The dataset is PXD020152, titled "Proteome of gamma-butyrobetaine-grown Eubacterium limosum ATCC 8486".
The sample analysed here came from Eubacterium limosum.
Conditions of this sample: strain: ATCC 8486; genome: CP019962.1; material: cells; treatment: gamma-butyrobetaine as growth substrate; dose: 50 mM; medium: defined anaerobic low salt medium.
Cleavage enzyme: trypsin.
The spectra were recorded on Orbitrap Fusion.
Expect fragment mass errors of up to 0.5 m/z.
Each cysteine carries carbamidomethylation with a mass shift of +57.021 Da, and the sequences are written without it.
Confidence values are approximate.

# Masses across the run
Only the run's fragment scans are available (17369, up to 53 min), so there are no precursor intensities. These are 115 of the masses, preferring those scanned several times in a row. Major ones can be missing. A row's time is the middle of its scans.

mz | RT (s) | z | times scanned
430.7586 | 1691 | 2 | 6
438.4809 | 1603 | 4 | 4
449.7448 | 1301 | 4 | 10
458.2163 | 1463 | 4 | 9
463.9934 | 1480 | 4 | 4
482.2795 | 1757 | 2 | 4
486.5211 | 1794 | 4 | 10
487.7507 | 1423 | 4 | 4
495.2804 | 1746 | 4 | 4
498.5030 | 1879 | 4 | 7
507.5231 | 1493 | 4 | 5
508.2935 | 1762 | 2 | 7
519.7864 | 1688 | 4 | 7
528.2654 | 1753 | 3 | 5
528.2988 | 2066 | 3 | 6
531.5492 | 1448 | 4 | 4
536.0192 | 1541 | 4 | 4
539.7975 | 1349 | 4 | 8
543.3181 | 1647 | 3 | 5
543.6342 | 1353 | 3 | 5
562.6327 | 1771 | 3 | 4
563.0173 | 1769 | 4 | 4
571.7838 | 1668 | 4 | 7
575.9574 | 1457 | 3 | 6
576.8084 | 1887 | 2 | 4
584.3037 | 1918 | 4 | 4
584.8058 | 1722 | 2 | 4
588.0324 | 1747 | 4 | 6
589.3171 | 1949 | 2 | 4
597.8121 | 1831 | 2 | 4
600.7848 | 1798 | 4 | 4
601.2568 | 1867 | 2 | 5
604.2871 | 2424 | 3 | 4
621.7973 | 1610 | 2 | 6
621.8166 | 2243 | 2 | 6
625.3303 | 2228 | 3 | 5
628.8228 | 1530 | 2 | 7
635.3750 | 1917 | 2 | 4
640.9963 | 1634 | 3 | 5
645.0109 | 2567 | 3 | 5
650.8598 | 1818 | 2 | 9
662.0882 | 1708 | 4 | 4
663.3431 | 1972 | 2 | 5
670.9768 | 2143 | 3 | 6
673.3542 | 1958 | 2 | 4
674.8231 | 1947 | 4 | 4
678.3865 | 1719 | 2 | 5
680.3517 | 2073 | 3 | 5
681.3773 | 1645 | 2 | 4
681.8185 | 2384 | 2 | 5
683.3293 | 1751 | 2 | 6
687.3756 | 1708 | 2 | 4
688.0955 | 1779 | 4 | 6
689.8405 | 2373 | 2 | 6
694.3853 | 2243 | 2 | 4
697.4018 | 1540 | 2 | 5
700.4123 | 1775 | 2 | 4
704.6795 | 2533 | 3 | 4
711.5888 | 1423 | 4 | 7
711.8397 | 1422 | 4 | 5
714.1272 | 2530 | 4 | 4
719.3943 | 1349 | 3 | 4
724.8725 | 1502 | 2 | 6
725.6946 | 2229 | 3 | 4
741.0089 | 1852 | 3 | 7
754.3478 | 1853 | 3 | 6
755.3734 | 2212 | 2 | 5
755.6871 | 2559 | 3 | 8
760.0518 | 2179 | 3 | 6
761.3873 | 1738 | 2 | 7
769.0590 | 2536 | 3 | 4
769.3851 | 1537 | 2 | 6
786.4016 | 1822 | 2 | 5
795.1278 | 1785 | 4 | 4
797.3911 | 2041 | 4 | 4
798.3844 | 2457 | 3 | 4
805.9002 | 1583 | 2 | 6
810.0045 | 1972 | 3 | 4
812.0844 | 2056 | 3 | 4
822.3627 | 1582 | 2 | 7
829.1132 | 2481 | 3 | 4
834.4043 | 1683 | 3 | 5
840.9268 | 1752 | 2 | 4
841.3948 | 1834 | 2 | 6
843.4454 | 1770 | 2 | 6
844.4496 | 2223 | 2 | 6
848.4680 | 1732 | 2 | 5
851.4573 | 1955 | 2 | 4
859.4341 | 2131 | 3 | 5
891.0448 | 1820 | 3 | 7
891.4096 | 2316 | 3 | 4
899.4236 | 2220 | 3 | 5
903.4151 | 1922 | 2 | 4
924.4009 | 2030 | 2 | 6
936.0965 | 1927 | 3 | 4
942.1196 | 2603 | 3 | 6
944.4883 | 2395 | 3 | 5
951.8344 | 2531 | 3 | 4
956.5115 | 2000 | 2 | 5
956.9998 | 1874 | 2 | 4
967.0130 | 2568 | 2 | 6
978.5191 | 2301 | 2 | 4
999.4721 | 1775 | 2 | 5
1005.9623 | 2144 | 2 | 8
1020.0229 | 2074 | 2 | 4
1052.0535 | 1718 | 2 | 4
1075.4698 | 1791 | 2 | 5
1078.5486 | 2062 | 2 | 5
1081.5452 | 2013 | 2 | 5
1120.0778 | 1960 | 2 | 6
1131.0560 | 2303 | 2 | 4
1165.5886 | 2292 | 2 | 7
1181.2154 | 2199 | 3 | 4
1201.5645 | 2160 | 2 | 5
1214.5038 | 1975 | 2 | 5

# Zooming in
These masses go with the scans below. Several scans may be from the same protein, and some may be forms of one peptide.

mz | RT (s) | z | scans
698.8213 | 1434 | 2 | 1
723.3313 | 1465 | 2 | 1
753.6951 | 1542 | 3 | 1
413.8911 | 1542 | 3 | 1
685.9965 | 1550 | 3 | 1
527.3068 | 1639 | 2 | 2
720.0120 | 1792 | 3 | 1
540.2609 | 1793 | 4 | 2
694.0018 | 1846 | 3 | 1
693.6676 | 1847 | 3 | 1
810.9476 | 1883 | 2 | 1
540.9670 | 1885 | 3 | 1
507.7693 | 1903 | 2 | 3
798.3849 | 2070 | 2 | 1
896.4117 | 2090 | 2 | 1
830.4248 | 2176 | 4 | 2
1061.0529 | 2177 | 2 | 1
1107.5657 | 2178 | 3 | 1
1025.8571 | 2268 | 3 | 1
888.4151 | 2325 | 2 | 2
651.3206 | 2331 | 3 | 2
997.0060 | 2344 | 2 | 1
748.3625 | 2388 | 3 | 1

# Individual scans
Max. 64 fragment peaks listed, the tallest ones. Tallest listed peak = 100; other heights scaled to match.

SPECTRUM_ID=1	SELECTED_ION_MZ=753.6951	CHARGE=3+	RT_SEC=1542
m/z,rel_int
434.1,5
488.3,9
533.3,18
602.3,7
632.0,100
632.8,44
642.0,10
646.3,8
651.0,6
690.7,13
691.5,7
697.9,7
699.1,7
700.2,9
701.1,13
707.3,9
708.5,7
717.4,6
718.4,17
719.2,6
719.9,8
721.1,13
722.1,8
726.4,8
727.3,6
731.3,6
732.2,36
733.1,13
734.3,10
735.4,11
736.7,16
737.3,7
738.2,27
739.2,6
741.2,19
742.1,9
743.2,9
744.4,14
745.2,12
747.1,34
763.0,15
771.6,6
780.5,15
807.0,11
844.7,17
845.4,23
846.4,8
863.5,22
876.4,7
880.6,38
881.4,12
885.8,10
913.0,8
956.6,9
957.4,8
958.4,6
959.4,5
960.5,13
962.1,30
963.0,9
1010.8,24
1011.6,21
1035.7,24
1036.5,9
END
Top hit: TSFYAESGGQVGDKGQIVSGDR at M+1
Estimated confidence: 0.99
Source protein: Alanine--tRNA ligase (alaS, A0AAC9QT51)
Labelled peaks: 434.1 y_4; 533.3 y_5; 646.3 y_6; 780.5 y_16 2+; 880.6 y_18 2+; 962.1 y_19 2+; 1035.7 y_20 2+; 743.2 b_15 2+; 807.0 b_16 2+; 863.5 b_17 2+; 913.0 b_18 2+; 956.6 b_19 2+

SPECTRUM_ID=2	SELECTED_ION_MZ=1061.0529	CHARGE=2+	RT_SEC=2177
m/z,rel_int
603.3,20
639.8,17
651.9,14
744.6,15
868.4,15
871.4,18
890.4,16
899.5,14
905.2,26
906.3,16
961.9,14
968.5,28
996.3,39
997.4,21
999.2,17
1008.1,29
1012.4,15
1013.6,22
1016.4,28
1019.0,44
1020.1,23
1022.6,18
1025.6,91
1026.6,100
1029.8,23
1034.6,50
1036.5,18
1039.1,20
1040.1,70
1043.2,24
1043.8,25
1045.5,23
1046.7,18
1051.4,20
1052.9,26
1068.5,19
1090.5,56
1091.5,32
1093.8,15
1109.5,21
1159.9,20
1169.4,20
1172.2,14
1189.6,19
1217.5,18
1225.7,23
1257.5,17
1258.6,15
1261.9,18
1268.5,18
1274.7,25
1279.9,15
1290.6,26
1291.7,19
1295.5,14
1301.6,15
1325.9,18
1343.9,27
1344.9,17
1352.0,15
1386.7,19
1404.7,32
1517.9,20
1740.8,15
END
Top hit: KGGTFLLNTVWSVDELGER
Estimated confidence: 0.99
Source protein: Pyruvate:ferredoxin oxidoreductase (nifJ, A0AAC9W427)
Labelled peaks: 603.3 y_5; 1090.5 y_9; 1189.6 y_10; 1290.6 y_11; 1404.7 y_12; 1517.9 y_13; 968.5 y_17 2+; 1217.5 b_11; 1013.6 b_10-H2O; 1386.7 b_13-NH3 or y_12-H2O; 1091.5 y_9 13C; 1291.7 y_11 13C

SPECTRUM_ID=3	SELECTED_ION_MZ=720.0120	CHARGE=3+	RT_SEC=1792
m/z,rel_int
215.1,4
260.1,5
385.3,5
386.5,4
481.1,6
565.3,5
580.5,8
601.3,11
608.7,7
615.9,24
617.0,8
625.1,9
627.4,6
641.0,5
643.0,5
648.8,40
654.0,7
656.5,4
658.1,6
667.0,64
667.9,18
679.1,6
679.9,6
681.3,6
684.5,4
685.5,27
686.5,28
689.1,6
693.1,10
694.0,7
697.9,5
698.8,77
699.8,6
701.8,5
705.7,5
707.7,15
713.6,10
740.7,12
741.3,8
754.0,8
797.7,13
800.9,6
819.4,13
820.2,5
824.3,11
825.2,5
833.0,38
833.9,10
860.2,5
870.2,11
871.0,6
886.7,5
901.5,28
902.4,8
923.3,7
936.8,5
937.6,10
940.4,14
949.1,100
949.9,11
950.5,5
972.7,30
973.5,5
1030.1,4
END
Top hit: TLAAHALSIFGDHGDVM(+15.99)ACR
Estimated confidence: 0.99
Source protein: Pyruvate:ferredoxin oxidoreductase (nifJ, A0AAC9W427)
Labelled peaks: 824.3 y_7; 641.0 y_11 2+; 740.7 y_13 2+; 797.7 y_14 2+; 833.0 y_15 2+; 901.5 y_16 2+; 601.3 y_16 3+; 625.1 y_17 3+; 972.7 y_18 2+; 648.8 y_18 3+; 686.5 y_19 3+; 215.1 b_2; 565.3 b_6; 754.0 b_15 2+; 825.2 y_7 13C

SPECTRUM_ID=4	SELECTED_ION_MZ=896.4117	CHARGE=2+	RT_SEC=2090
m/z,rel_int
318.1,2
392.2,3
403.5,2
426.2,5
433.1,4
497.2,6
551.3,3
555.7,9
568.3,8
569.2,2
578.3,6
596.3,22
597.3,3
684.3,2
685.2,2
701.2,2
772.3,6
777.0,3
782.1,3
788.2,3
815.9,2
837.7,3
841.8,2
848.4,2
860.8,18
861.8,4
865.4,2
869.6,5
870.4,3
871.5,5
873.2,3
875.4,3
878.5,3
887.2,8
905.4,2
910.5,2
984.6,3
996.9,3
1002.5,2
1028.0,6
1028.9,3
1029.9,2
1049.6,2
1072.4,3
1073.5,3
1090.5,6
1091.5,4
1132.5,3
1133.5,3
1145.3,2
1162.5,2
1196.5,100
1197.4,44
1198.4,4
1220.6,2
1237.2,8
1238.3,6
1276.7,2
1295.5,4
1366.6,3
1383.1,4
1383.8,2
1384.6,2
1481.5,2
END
Top hit: FYDAVPDIVAEYM(+15.99)DK
Estimated confidence: 0.99
Source protein: Pyruvate:ferredoxin oxidoreductase (nifJ, A0AAC9W427)
Labelled peaks: 701.2 y_5; 772.3 y_6; 871.5 y_7; 984.6 y_8; 1196.5 y_10; 1366.6 y_12; 426.2 b_3; 497.2 b_4; 596.3 b_5; 1091.5 b_10; 1220.6 b_11; 1383.8 b_12; 392.2 y_3-NH3; 578.3 b_5-H2O; 1002.5 b_9-H2O; 568.3 a_5; 597.3 b_5 13C; 1197.4 y_10 13C; 1384.6 b_12 13C

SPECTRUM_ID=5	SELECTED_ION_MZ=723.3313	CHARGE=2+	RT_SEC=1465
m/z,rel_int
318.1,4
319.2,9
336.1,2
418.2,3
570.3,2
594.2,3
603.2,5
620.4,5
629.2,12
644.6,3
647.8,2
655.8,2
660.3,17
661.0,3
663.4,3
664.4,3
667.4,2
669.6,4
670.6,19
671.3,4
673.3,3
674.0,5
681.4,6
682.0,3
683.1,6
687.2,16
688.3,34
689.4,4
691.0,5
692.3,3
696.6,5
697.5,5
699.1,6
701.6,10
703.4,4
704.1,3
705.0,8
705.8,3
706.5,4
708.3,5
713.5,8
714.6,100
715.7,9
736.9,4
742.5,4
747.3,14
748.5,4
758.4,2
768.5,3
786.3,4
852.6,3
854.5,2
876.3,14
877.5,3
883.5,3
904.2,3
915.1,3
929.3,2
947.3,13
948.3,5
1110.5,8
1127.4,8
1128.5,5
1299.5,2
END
Top hit: TSFYAESGGQVGDK
Estimated confidence: 0.99
Source protein: Alanine--tRNA ligase (alaS, A0AAC9QT51)
Labelled peaks: 319.2 y_3; 418.2 y_4; 603.2 y_6; 660.3 y_7; 747.3 y_8; 876.3 y_9; 947.3 y_10; 1110.5 y_11; 629.2 y_12 2+; 336.1 b_3; 570.3 b_5; 786.3 b_7; 1127.4 b_11; 1299.5 b_13; 929.3 y_10-H2O; 318.1 b_3-H2O; 714.6 precursor-H2O 2+; 877.5 y_9 13C; 948.3 y_10 13C; 1128.5 b_11 13C

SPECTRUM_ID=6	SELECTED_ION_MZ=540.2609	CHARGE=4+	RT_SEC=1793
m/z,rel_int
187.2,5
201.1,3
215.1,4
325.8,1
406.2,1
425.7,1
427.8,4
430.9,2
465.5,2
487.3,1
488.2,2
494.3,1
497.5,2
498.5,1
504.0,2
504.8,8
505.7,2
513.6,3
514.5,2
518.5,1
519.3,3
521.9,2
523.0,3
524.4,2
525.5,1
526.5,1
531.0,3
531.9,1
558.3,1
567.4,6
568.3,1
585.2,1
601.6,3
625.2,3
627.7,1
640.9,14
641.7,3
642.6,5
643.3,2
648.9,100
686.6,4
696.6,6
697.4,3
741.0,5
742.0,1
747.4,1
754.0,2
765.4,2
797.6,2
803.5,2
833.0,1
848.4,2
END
The same neutral mass as scan 3, at another charge and at about the same time. The peaks in common include scan 3's b_2, y_11 2+, y_13 2+ and y_18 3+.
Top hit: TLAAHALSIFGDHGDVM(+15.99)ACR
Estimated confidence: 0.99
Source protein: Pyruvate:ferredoxin oxidoreductase (nifJ, A0AAC9W427)
Labelled peaks: 567.4 y_10 2+; 640.9 y_11 2+; 741.0 y_13 2+; 648.9 y_18 3+; 215.1 b_2; 513.6 b_10 2+; 696.6 b_14 2+; 187.2 a_2

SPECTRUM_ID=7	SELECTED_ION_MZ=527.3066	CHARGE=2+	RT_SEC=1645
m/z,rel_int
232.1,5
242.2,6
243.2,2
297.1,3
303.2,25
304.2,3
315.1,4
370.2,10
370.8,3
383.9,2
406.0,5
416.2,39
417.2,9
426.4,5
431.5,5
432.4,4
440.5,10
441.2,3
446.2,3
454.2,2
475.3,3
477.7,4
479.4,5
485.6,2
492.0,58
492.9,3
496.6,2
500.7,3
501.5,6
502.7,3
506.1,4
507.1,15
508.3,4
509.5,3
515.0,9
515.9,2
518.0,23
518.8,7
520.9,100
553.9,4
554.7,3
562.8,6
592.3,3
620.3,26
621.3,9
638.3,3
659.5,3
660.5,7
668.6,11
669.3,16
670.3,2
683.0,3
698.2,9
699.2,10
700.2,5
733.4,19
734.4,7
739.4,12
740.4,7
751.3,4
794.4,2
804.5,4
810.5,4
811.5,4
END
Top hit: ENAPLIIAGR
Estimated confidence: 0.99
Source protein: Pyruvate:ferredoxin oxidoreductase (nifJ, A0AAC9W427)
Labelled peaks: 232.1 y_2; 303.2 y_3; 416.2 y_4; 739.4 y_7; 370.2 y_7 2+; 810.5 y_8; 315.1 b_3; 638.3 b_6; 751.3 b_7; 297.1 b_3-H2O; 507.1 b_5-H2O; 620.3 b_6-H2O; 733.4 b_7-H2O; 804.5 b_8-H2O; 417.2 y_4 13C; 740.4 y_7 13C

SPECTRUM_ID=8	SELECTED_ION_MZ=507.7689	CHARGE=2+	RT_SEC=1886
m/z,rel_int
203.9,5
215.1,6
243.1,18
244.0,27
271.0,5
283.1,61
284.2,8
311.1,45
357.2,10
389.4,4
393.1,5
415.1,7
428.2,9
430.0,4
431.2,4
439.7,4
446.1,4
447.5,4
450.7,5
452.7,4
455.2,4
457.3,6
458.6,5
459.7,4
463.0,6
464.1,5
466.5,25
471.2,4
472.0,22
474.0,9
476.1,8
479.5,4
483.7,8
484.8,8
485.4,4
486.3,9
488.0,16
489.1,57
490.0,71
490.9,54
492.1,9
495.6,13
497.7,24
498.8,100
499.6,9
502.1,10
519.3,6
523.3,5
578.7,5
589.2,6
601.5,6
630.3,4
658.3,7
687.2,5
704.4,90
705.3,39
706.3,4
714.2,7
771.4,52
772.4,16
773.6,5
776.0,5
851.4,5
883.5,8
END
Top hit: YFFEALPK
Estimated confidence: 0.98
Source protein: Pyruvate:ferredoxin oxidoreductase (nifJ, A0AAC9W427)
Labelled peaks: 244.0 y_2; 357.2 y_3; 428.2 y_4; 704.4 y_6; 311.1 b_2; 658.3 b_5; 771.4 b_6; 283.1 a_2; 498.8 precursor-H2O 2+; 705.3 y_6 13C; 772.4 b_6 13C

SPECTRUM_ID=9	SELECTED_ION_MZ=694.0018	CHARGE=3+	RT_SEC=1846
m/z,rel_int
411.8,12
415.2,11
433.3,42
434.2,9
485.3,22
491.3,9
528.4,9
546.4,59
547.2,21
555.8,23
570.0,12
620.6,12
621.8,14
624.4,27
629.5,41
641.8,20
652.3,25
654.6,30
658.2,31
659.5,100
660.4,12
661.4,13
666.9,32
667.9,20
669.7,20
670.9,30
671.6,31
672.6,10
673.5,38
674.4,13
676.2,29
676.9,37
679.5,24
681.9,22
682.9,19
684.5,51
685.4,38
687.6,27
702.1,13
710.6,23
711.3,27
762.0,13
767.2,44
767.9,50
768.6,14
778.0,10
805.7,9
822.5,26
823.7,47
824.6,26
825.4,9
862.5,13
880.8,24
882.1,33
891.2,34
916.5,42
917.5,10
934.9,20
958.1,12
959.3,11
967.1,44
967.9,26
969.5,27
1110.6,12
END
Top hit: RYMAENDTEFYIINATK at M+1
Estimated confidence: 0.99
Source protein: Pyruvate:ferredoxin oxidoreductase (nifJ, A0AAC9W427)
Labelled peaks: 433.3 y_4; 546.4 y_5; 659.5 y_6; 822.5 y_7; 969.5 y_8; 485.3 y_8 2+; 658.2 y_11 2+; 491.3 b_8 2+; 1110.6 b_9; 555.8 b_9 2+; 629.5 b_10 2+; 767.2 b_12 2+; 823.7 b_13 2+; 916.5 b_15 2+; 967.1 b_16 2+; 415.2 y_4-H2O; 528.4 y_5-H2O; 880.8 y_15 2+ or b_14 2+; 434.2 y_4 13C; 547.2 y_5 13C; 660.4 y_6 13C

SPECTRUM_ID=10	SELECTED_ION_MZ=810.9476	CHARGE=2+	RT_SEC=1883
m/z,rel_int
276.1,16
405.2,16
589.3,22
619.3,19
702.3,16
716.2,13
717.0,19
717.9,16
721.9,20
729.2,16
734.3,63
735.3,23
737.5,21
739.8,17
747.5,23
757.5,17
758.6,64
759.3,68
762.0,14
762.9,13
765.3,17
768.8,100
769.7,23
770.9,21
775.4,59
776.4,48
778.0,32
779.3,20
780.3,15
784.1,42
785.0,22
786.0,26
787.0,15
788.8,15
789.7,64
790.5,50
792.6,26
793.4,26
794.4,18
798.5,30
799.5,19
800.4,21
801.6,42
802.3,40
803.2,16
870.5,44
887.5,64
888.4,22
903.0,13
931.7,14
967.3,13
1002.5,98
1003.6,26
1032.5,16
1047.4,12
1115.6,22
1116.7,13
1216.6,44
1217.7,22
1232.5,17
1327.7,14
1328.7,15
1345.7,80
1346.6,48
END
Top hit: FKETIDQGLSLLEK
Estimated confidence: 0.99
Source protein: Alanine--tRNA ligase (alaS, A0AAC9QT51)
Labelled peaks: 589.3 y_5; 702.3 y_6; 759.3 y_7; 887.5 y_8; 1002.5 y_9; 1115.6 y_10; 1216.6 y_11; 1345.7 y_12; 737.5 y_13 2+; 405.2 b_3; 619.3 b_5; 734.3 b_6; 1032.5 b_9; 1232.5 b_11; 1328.7 b_12-NH3; 276.1 y_2 or b_2; 1327.7 b_12-H2O or y_12-H2O; 801.6 precursor-H2O 2+; 735.3 b_6 13C; 888.4 y_8 13C; 1003.6 y_9 13C; 1116.7 y_10 13C; 1217.7 y_11 13C; 1346.6 y_12 13C

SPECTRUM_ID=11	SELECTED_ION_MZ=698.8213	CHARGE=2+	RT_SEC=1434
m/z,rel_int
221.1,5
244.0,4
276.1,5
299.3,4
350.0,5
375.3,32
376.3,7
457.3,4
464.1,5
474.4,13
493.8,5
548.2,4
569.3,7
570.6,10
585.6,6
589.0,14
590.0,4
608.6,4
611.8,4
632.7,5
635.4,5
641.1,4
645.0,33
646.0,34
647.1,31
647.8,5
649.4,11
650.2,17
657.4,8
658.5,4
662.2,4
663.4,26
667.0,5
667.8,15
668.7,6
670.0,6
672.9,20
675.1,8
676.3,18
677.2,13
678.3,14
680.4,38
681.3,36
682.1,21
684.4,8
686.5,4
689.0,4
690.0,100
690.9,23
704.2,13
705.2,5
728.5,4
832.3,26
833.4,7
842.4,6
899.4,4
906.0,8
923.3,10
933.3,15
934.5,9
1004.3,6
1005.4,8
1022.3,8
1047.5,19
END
Top hit: YGENTQDDVSIR
Estimated confidence: 0.99
Source protein: Alanine--tRNA ligase (alaS, A0AAC9QT51)
Labelled peaks: 375.3 y_3; 474.4 y_4; 704.2 y_6; 832.3 y_7; 933.3 y_8; 1047.5 y_9; 221.1 b_2; 350.0 b_3; 464.1 b_4; 923.3 b_8; 1022.3 b_9; 457.3 y_4-NH3; 548.2 b_5-NH3; 675.1 b_6-H2O; 676.3 b_6-NH3; 1004.3 b_9-H2O; 1005.4 b_9-NH3; 589.0 y_10 2+ or y_5; 690.0 precursor-H2O 2+; 376.3 y_3 13C; 705.2 y_6 13C; 833.4 y_7 13C; 934.5 y_8 13C

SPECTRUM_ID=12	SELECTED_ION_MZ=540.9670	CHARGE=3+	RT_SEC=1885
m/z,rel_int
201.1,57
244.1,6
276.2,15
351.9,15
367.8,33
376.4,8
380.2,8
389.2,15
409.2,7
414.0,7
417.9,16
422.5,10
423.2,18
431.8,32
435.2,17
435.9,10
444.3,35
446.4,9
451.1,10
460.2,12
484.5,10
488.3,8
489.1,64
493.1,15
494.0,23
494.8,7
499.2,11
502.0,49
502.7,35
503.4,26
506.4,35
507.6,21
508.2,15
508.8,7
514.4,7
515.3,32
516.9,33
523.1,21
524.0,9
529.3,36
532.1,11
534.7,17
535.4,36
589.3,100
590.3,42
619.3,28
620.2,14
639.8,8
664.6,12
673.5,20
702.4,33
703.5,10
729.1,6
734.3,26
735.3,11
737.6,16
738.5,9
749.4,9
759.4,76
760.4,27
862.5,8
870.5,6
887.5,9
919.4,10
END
The same neutral mass as scan 10, in a different charge state and at about the same time. Shared peaks include that scan's b_5, b_6, y_5, y_6, y_7 and y_8.
Top hit: FKETIDQGLSLLEK
Estimated confidence: 0.99
Source protein: Alanine--tRNA ligase (alaS, A0AAC9QT51)
Labelled peaks: 389.2 y_3; 589.3 y_5; 702.4 y_6; 351.9 y_6 2+; 759.4 y_7; 380.2 y_7 2+; 887.5 y_8; 444.3 y_8 2+; 502.0 y_9 2+; 506.4 b_4; 619.3 b_5; 734.3 b_6; 367.8 b_6 2+; 862.5 b_7; 431.8 b_7 2+; 919.4 b_8; 460.2 b_8 2+; 516.9 b_9 2+; 870.5 y_8-NH3; 488.3 b_4-H2O; 276.2 y_2 or b_2; 673.5 y_12 2+ or b_12 2+; 737.6 y_13 2+ or b_13 2+; 590.3 y_5 13C; 620.2 b_5 13C; 703.5 y_6 13C; 735.3 b_6 13C; 760.4 y_7 13C

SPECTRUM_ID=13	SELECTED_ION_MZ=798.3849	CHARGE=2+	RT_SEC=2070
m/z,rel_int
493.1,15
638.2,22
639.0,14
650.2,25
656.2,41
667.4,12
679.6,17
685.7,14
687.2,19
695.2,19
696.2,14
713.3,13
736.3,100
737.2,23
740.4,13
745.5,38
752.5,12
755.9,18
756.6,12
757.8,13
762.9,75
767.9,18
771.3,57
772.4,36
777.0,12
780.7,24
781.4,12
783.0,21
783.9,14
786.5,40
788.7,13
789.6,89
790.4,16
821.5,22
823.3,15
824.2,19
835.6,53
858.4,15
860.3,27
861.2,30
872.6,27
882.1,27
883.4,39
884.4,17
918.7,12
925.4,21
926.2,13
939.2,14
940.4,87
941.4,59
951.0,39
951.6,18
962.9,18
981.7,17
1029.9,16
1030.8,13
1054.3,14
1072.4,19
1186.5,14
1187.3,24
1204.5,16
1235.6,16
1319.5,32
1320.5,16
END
Top hit: LYDTYGFPYDLTK
Estimated confidence: 0.99
Source protein: Alanine--tRNA ligase (alaS, A0AAC9QT51)
Labelled peaks: 736.3 y_6; 883.4 y_7; 940.4 y_8; 1204.5 y_10; 1319.5 y_11; 493.1 b_4; 656.2 b_5; 713.3 b_6; 860.3 b_7; 1235.6 b_10; 1186.5 y_10-H2O; 638.2 b_5-H2O; 695.2 b_6-H2O; 789.6 precursor-H2O 2+; 737.2 y_6 13C; 884.4 y_7 13C; 941.4 y_8 13C; 1320.5 y_11 13C

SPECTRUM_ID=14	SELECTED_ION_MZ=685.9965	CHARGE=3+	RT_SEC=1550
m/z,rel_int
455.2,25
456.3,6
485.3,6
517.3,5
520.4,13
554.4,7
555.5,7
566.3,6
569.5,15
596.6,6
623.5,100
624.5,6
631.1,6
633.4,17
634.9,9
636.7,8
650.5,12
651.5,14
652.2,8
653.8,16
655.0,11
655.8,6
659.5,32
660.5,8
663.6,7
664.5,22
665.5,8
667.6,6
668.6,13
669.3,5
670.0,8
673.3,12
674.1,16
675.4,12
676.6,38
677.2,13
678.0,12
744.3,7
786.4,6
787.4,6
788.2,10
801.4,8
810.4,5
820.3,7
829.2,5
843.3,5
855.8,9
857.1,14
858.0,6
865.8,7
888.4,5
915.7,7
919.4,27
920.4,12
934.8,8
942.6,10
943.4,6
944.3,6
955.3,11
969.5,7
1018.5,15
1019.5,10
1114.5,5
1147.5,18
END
Top hit: TSHEVQKVEVMDYEAYK
Estimated confidence: 0.99
Source protein: Pyruvate:ferredoxin oxidoreductase (nifJ, A0AAC9W427)
Labelled peaks: 673.3 y_5; 788.2 y_6; 919.4 y_7; 1018.5 y_8; 1147.5 y_9; 801.4 y_13 2+; 554.4 b_5; 810.4 b_7; 569.5 b_10 2+; 634.9 b_11 2+; 955.3 b_16 2+; 857.1 y_14-H2O 2+; 455.2 b_4 or b_8 2+; 623.5 y_15 3+ or y_10 2+; 920.4 y_7 13C; 1019.5 y_8 13C

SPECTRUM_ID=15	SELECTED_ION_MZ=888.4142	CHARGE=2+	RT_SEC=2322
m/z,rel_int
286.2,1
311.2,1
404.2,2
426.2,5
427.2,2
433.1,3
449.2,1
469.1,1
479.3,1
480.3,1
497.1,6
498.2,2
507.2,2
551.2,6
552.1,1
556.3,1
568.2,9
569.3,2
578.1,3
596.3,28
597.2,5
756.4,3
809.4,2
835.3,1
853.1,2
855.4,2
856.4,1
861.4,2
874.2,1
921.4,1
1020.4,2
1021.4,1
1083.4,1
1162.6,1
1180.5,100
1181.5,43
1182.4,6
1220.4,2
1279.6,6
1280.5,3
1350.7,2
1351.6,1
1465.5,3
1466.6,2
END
Relative to scan 4, the neutral mass is about 15.99 Da lighter. Recurring here: scan 4's b_3, b_4 and b_5. Shifted by that mass: scan 4's y_6 to 756.4, y_7 to 855.4, y_10 to 1180.5, y_12 to 1350.7.
Top hit: FYDAVPDIVAEYMDK
Estimated confidence: 0.99
Source protein: Pyruvate:ferredoxin oxidoreductase (nifJ, A0AAC9W427)
Labelled peaks: 756.4 y_6; 855.4 y_7; 1180.5 y_10; 1279.6 y_11; 1350.7 y_12; 1465.5 y_13; 426.2 b_3; 497.1 b_4; 596.3 b_5; 921.4 b_8; 1020.4 b_9; 578.1 b_5-H2O; 568.2 a_5; 427.2 b_3 13C; 498.2 b_4 13C; 597.2 b_5 13C; 856.4 y_7 13C; 1021.4 b_9 13C; 1181.5 y_10 13C; 1280.5 y_11 13C; 1351.6 y_12 13C; 1466.6 y_13 13C

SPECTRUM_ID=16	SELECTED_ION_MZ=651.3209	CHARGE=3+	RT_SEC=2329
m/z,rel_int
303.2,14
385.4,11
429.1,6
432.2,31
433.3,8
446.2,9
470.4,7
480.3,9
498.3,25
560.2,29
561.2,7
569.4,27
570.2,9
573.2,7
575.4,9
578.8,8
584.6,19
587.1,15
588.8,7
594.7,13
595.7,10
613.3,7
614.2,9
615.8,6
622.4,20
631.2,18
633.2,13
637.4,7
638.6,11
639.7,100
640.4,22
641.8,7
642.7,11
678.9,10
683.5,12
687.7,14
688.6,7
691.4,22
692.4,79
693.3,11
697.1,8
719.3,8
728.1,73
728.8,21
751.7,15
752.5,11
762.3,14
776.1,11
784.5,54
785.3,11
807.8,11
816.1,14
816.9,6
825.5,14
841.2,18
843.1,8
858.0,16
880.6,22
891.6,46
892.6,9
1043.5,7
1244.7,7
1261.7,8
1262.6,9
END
Top hit: GLTLIASEFEEAMQEQR
Estimated confidence: 0.99
Source protein: Alanine--tRNA ligase (alaS, A0AAC9QT51)
Labelled peaks: 303.2 y_2; 432.2 y_3; 560.2 y_4; 691.4 y_5; 762.3 y_6; 446.2 y_7 2+; 584.6 y_9 2+; 692.4 y_11 2+; 728.1 y_12 2+; 784.5 y_13 2+; 841.2 y_14 2+; 891.6 y_15 2+; 498.3 b_5; 569.4 b_6; 1261.7 b_12; 631.2 b_12 2+; 697.1 b_13 2+; 825.5 b_15 2+; 575.4 y_9-H2O 2+; 639.7 y_10-H2O 2+; 480.3 b_5-H2O; 1043.5 b_10-H2O; 622.4 b_12-H2O 2+; 880.6 b_16-H2O 2+; 470.4 a_5; 433.3 y_3 13C; 561.2 y_4 13C; 570.2 b_6 13C

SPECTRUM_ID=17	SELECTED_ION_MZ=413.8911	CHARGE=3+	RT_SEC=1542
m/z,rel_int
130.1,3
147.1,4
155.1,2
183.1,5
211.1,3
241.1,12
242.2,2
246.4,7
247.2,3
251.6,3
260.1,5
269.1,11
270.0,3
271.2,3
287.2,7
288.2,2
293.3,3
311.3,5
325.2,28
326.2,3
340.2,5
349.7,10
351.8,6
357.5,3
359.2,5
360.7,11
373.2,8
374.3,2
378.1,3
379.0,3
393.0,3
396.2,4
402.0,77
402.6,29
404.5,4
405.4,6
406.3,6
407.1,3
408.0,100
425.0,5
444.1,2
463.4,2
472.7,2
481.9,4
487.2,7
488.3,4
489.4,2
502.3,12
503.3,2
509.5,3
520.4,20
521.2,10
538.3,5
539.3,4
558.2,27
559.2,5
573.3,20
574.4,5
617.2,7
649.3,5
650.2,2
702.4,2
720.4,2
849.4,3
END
Top hit: ESHALEAELIK
Estimated confidence: 0.99
Source protein: DUF2284 domain-containing protein (PTZ04_12075, A0ABT5UU14)
Labelled peaks: 147.1 y_1; 260.1 y_2; 373.2 y_3; 502.3 y_4; 573.3 y_5; 287.2 y_5 2+; 702.4 y_6; 351.8 y_6 2+; 538.3 b_5; 130.1 y_1-NH3; 649.3 b_6-H2O; 325.2 b_6-H2O 2+; 360.7 b_7-H2O 2+; 849.4 b_8-H2O; 374.3 y_3 13C; 574.4 y_5 13C; 650.2 b_6-H2O 13C

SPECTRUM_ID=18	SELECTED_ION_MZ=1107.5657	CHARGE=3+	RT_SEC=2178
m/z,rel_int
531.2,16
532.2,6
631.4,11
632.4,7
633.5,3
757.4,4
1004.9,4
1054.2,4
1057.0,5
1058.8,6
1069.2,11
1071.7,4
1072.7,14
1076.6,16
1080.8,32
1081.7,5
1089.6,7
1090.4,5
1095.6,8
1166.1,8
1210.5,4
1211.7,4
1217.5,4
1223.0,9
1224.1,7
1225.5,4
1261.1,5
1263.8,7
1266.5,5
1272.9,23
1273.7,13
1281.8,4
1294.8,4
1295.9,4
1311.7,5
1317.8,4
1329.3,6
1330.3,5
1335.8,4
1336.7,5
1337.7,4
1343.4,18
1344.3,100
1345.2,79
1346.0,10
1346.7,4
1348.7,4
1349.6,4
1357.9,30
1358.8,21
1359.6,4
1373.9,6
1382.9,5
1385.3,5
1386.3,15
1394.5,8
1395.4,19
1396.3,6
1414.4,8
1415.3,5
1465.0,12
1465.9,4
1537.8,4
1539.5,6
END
Top hit: DKFTIGIVDDVTFTNLEVTDNIHTVPEGTK at M+2
Estimated confidence: 0.99
Source protein: Pyruvate:ferredoxin oxidoreductase (nifJ, A0AAC9W427)
Labelled peaks: 531.2 y_5; 1095.6 y_10; 1210.5 y_11; 1311.7 y_12; 1166.1 y_21 2+; 1223.0 y_22 2+; 1272.9 y_23 2+; 1329.3 y_24 2+; 1357.9 y_25 2+; 1414.4 y_26 2+; 1465.0 y_27 2+; 1394.5 b_25 2+; 757.4 b_7-H2O; 1076.6 a_10; 532.2 y_5 13C

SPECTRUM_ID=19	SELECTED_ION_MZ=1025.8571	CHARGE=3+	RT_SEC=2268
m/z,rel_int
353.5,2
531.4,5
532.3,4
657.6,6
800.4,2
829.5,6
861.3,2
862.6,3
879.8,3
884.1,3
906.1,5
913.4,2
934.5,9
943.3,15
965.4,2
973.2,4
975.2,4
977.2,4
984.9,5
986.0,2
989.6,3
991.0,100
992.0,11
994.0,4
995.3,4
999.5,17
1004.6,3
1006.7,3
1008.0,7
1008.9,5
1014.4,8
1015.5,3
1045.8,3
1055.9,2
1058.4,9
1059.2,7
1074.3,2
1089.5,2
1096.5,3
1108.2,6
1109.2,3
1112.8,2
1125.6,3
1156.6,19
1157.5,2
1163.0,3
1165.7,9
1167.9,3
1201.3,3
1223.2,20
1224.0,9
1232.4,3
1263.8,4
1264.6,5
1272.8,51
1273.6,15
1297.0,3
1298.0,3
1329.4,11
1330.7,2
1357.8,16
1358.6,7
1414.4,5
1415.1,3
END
Top hit: FTIGIVDDVTFTNLEVTDNIHTVPEGTK
Estimated confidence: 0.90
Source protein: Pyruvate:ferredoxin oxidoreductase (nifJ, A0AAC9W427)
Labelled peaks: 884.1 y_16 2+; 934.5 y_17 2+; 1008.0 y_18 2+; 1058.4 y_19 2+; 1108.2 y_20 2+; 1165.7 y_21 2+; 1223.2 y_22 2+; 1272.8 y_23 2+; 1329.4 y_24 2+; 1357.8 y_25 2+; 943.3 y_26 3+; 861.3 b_8; 991.0 b_18 2+; 1156.6 y_21-H2O 2+

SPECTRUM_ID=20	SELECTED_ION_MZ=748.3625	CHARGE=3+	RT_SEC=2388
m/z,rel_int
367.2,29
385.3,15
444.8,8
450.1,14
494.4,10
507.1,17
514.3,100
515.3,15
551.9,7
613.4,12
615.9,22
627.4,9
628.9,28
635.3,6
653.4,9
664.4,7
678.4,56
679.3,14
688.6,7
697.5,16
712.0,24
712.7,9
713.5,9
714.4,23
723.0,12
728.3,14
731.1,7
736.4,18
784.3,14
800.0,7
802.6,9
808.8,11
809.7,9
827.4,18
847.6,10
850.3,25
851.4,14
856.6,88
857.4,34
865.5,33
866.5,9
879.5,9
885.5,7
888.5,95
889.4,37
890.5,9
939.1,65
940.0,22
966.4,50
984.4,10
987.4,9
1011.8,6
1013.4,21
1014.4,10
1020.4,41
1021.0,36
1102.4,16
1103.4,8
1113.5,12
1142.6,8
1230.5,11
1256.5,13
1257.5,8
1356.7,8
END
Top hit: EPGALGDPLYQDVCTIFYGK
Estimated confidence: 0.99
Source protein: Pyruvate:ferredoxin oxidoreductase (nifJ, A0AAC9W427)
Labelled peaks: 367.2 y_3; 514.3 y_4; 627.4 y_5; 728.3 y_6; 444.8 y_7 2+; 987.4 y_8; 494.4 y_8 2+; 1102.4 y_9; 551.9 y_9 2+; 1230.5 y_10; 615.9 y_10 2+; 697.5 y_11 2+; 802.6 y_13 2+; 850.3 b_9; 1013.4 b_10; 1256.5 b_12; 628.9 b_12 2+; 678.4 b_13 2+; 808.8 b_15 2+; 865.5 b_16 2+; 939.1 b_17 2+; 1020.4 b_18 2+; 879.5 y_15-H2O 2+; 450.1 b_5-H2O; 800.0 b_15-H2O 2+; 856.6 b_16-H2O 2+; 507.1 b_10 2+ or b_6-H2O; 888.5 y_7 or y_15 2+; 515.3 y_4 13C; 851.4 b_9 13C; 1014.4 b_10 13C; 1103.4 y_9 13C; 1257.5 b_12 13C

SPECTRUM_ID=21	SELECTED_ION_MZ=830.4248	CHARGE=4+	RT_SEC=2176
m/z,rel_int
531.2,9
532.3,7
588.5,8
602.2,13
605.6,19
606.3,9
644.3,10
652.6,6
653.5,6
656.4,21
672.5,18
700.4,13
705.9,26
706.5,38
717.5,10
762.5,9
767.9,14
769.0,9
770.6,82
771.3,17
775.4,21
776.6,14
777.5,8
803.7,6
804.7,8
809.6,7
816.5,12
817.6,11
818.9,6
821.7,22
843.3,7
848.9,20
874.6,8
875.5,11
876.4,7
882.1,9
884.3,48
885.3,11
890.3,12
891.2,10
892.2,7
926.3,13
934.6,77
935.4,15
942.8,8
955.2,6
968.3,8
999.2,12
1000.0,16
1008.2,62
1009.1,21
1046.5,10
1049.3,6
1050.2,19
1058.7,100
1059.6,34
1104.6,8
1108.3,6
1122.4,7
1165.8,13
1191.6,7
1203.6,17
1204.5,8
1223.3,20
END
Relative to scan 19, the neutral mass is about 243.12 Da heavier. Recurring here: scan 19's y_16 2+, y_17 2+, y_18 2+, y_19 2+, y_20 2+, y_21 2+ and y_22 2+. Shifted by that mass: scan 19's b_8 to 1104.6 (b_10 here).
Top hit: DKFTIGIVDDVTFTNLEVTDNIHTVPEGTK
Estimated confidence: 0.90
Source protein: Pyruvate:ferredoxin oxidoreductase (nifJ, A0AAC9W427)
Labelled peaks: 531.2 y_5; 656.4 y_12 2+; 770.6 y_14 2+; 884.3 y_16 2+; 934.6 y_17 2+; 1008.2 y_18 2+; 672.5 y_18 3+; 1058.7 y_19 2+; 1108.3 y_20 2+; 1165.8 y_21 2+; 1223.3 y_22 2+; 775.4 b_7; 874.6 b_8; 1104.6 b_10; 1203.6 b_11; 602.2 b_11 2+; 955.2 b_17 2+; 644.3 b_6-H2O; 1204.5 b_11 13C

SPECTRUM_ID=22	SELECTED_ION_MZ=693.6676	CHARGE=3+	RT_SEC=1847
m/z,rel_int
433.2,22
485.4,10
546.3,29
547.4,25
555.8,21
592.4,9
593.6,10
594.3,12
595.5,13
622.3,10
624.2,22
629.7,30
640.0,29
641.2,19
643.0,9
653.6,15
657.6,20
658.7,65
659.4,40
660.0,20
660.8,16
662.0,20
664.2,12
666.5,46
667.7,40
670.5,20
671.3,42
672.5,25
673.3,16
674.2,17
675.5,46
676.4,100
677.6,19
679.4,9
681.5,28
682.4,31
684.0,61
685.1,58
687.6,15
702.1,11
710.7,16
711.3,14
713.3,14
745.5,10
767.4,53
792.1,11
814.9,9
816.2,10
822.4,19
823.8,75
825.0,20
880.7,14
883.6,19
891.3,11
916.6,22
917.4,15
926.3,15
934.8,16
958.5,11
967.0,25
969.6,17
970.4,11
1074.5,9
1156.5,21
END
Top hit: RYMAENDTEFYIINATK
Estimated confidence: 0.99
Source protein: Pyruvate:ferredoxin oxidoreductase (nifJ, A0AAC9W427)
Labelled peaks: 433.2 y_4; 546.3 y_5; 659.4 y_6; 822.4 y_7; 969.6 y_8; 485.4 y_8 2+; 555.8 b_9 2+; 710.7 b_11 2+; 767.4 b_12 2+; 823.8 b_13 2+; 916.6 b_15 2+; 967.0 b_16 2+; 814.9 y_14 2+ or b_13-H2O 2+; 970.4 y_8 13C

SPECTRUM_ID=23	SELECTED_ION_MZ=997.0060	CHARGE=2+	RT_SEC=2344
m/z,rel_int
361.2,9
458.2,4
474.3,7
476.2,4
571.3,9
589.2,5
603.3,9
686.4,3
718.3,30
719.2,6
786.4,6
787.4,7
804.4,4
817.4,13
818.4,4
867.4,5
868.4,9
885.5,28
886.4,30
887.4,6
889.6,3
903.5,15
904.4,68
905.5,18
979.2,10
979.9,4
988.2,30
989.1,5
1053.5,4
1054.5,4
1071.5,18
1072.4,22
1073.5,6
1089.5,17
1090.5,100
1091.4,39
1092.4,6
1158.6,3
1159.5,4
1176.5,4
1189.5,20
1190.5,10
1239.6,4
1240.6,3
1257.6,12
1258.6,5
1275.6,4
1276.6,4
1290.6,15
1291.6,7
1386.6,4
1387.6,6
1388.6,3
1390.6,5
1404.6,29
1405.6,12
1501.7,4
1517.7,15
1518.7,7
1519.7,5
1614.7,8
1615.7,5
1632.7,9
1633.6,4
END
Compared with scan 2, the neutral mass is about 128.09 Da lighter. Recurring here: scan 2's y_5, y_9, y_10, y_11, y_12 and y_13. Shifted by that mass: scan 2's b_11 to 1089.5 (b_10 here).
Top hit: GGTFLLNTVWSVDELGER
Estimated confidence: 0.99
Source protein: Pyruvate:ferredoxin oxidoreductase (nifJ, A0AAC9W427)
Labelled peaks: 361.2 y_3; 474.3 y_4; 603.3 y_5; 718.3 y_6; 817.4 y_7; 904.4 y_8; 1090.5 y_9; 1189.5 y_10; 1290.6 y_11; 1404.6 y_12; 1517.7 y_13; 889.6 y_15 2+; 476.2 b_5; 589.2 b_6; 804.4 b_8; 903.5 b_9; 1089.5 b_10; 1176.5 b_11; 1275.6 b_12; 1390.6 b_13; 1632.7 b_15; 1386.6 y_12-H2O; 1387.6 y_12-NH3; 458.2 b_5-H2O; 571.3 b_6-H2O; 686.4 b_7-NH3; 786.4 b_8-H2O; 787.4 b_8-NH3; 885.5 b_9-H2O; 1071.5 b_10-H2O; 1158.6 b_11-H2O; 1159.5 b_11-NH3; 1257.6 b_12-H2O; 1501.7 b_14-H2O; 1614.7 b_15-H2O; 886.4 b_9-NH3 or y_8-H2O; 1072.4 y_9-H2O or b_10-NH3; 988.2 precursor-H2O 2+; 719.2 y_6 13C; 818.4 y_7 13C; 905.5 y_8 13C; 1091.4 y_9 13C; 1190.5 y_10 13C; 1276.6 b_12 13C; 1291.6 y_11 13C; 1388.6 y_12-NH3 13C; 1405.6 y_12 13C; 1518.7 y_13 13C; 1633.6 b_15 13C

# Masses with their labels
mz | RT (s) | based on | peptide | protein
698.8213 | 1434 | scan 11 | YGENTQDDVSIR | alaS
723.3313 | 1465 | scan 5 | TSFYAESGGQVGDK | alaS
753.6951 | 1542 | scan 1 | TSFYAESGGQVGDKGQIVSGDR at M+1 | alaS
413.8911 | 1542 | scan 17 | ESHALEAELIK | DUF2284 domain-containing protein (A0ABT5UU14)
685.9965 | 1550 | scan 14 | TSHEVQKVEVMDYEAYK | nifJ
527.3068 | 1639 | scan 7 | ENAPLIIAGR | nifJ
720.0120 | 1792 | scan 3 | TLAAHALSIFGDHGDVM(+15.99)ACR | nifJ
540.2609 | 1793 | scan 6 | TLAAHALSIFGDHGDVM(+15.99)ACR | nifJ
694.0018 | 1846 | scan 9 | RYMAENDTEFYIINATK at M+1 | nifJ
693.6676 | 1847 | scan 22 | RYMAENDTEFYIINATK | nifJ
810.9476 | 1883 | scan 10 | FKETIDQGLSLLEK | alaS
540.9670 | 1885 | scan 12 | FKETIDQGLSLLEK | alaS
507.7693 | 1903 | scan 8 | YFFEALPK | nifJ
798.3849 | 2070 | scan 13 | LYDTYGFPYDLTK | alaS
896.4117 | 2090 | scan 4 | FYDAVPDIVAEYM(+15.99)DK | nifJ
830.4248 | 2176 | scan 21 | DKFTIGIVDDVTFTNLEVTDNIHTVPEGTK | nifJ
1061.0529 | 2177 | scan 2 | KGGTFLLNTVWSVDELGER | nifJ
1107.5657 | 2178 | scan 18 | DKFTIGIVDDVTFTNLEVTDNIHTVPEGTK at M+2 | nifJ
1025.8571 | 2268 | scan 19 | FTIGIVDDVTFTNLEVTDNIHTVPEGTK | nifJ
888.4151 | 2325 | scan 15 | FYDAVPDIVAEYMDK | nifJ
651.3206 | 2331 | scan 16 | GLTLIASEFEEAMQEQR | alaS
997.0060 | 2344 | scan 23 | GGTFLLNTVWSVDELGER | nifJ
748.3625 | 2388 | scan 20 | EPGALGDPLYQDVCTIFYGK | nifJ

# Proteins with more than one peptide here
- Scans 1, 5, 10, 11, 12, 13 and 16: 6 peptides of Alanine--tRNA ligase (alaS, A0AAC9QT51). These scans cover residues 263-274, 359-372, 393-405, 412-428 and 497-518 of its 879 residues.
- Scans 2, 3, 4, 6, 7, 8, 9, 14, 15, 18, 19, 20, 21, 22 and 23: 11 peptides of Pyruvate:ferredoxin oxidoreductase (nifJ, A0AAC9W427). These scans cover residues 115-134, 176-192, 235-249, 312-319, 332-361, 388-417, 505-523 and 530-546 of its 1178 residues.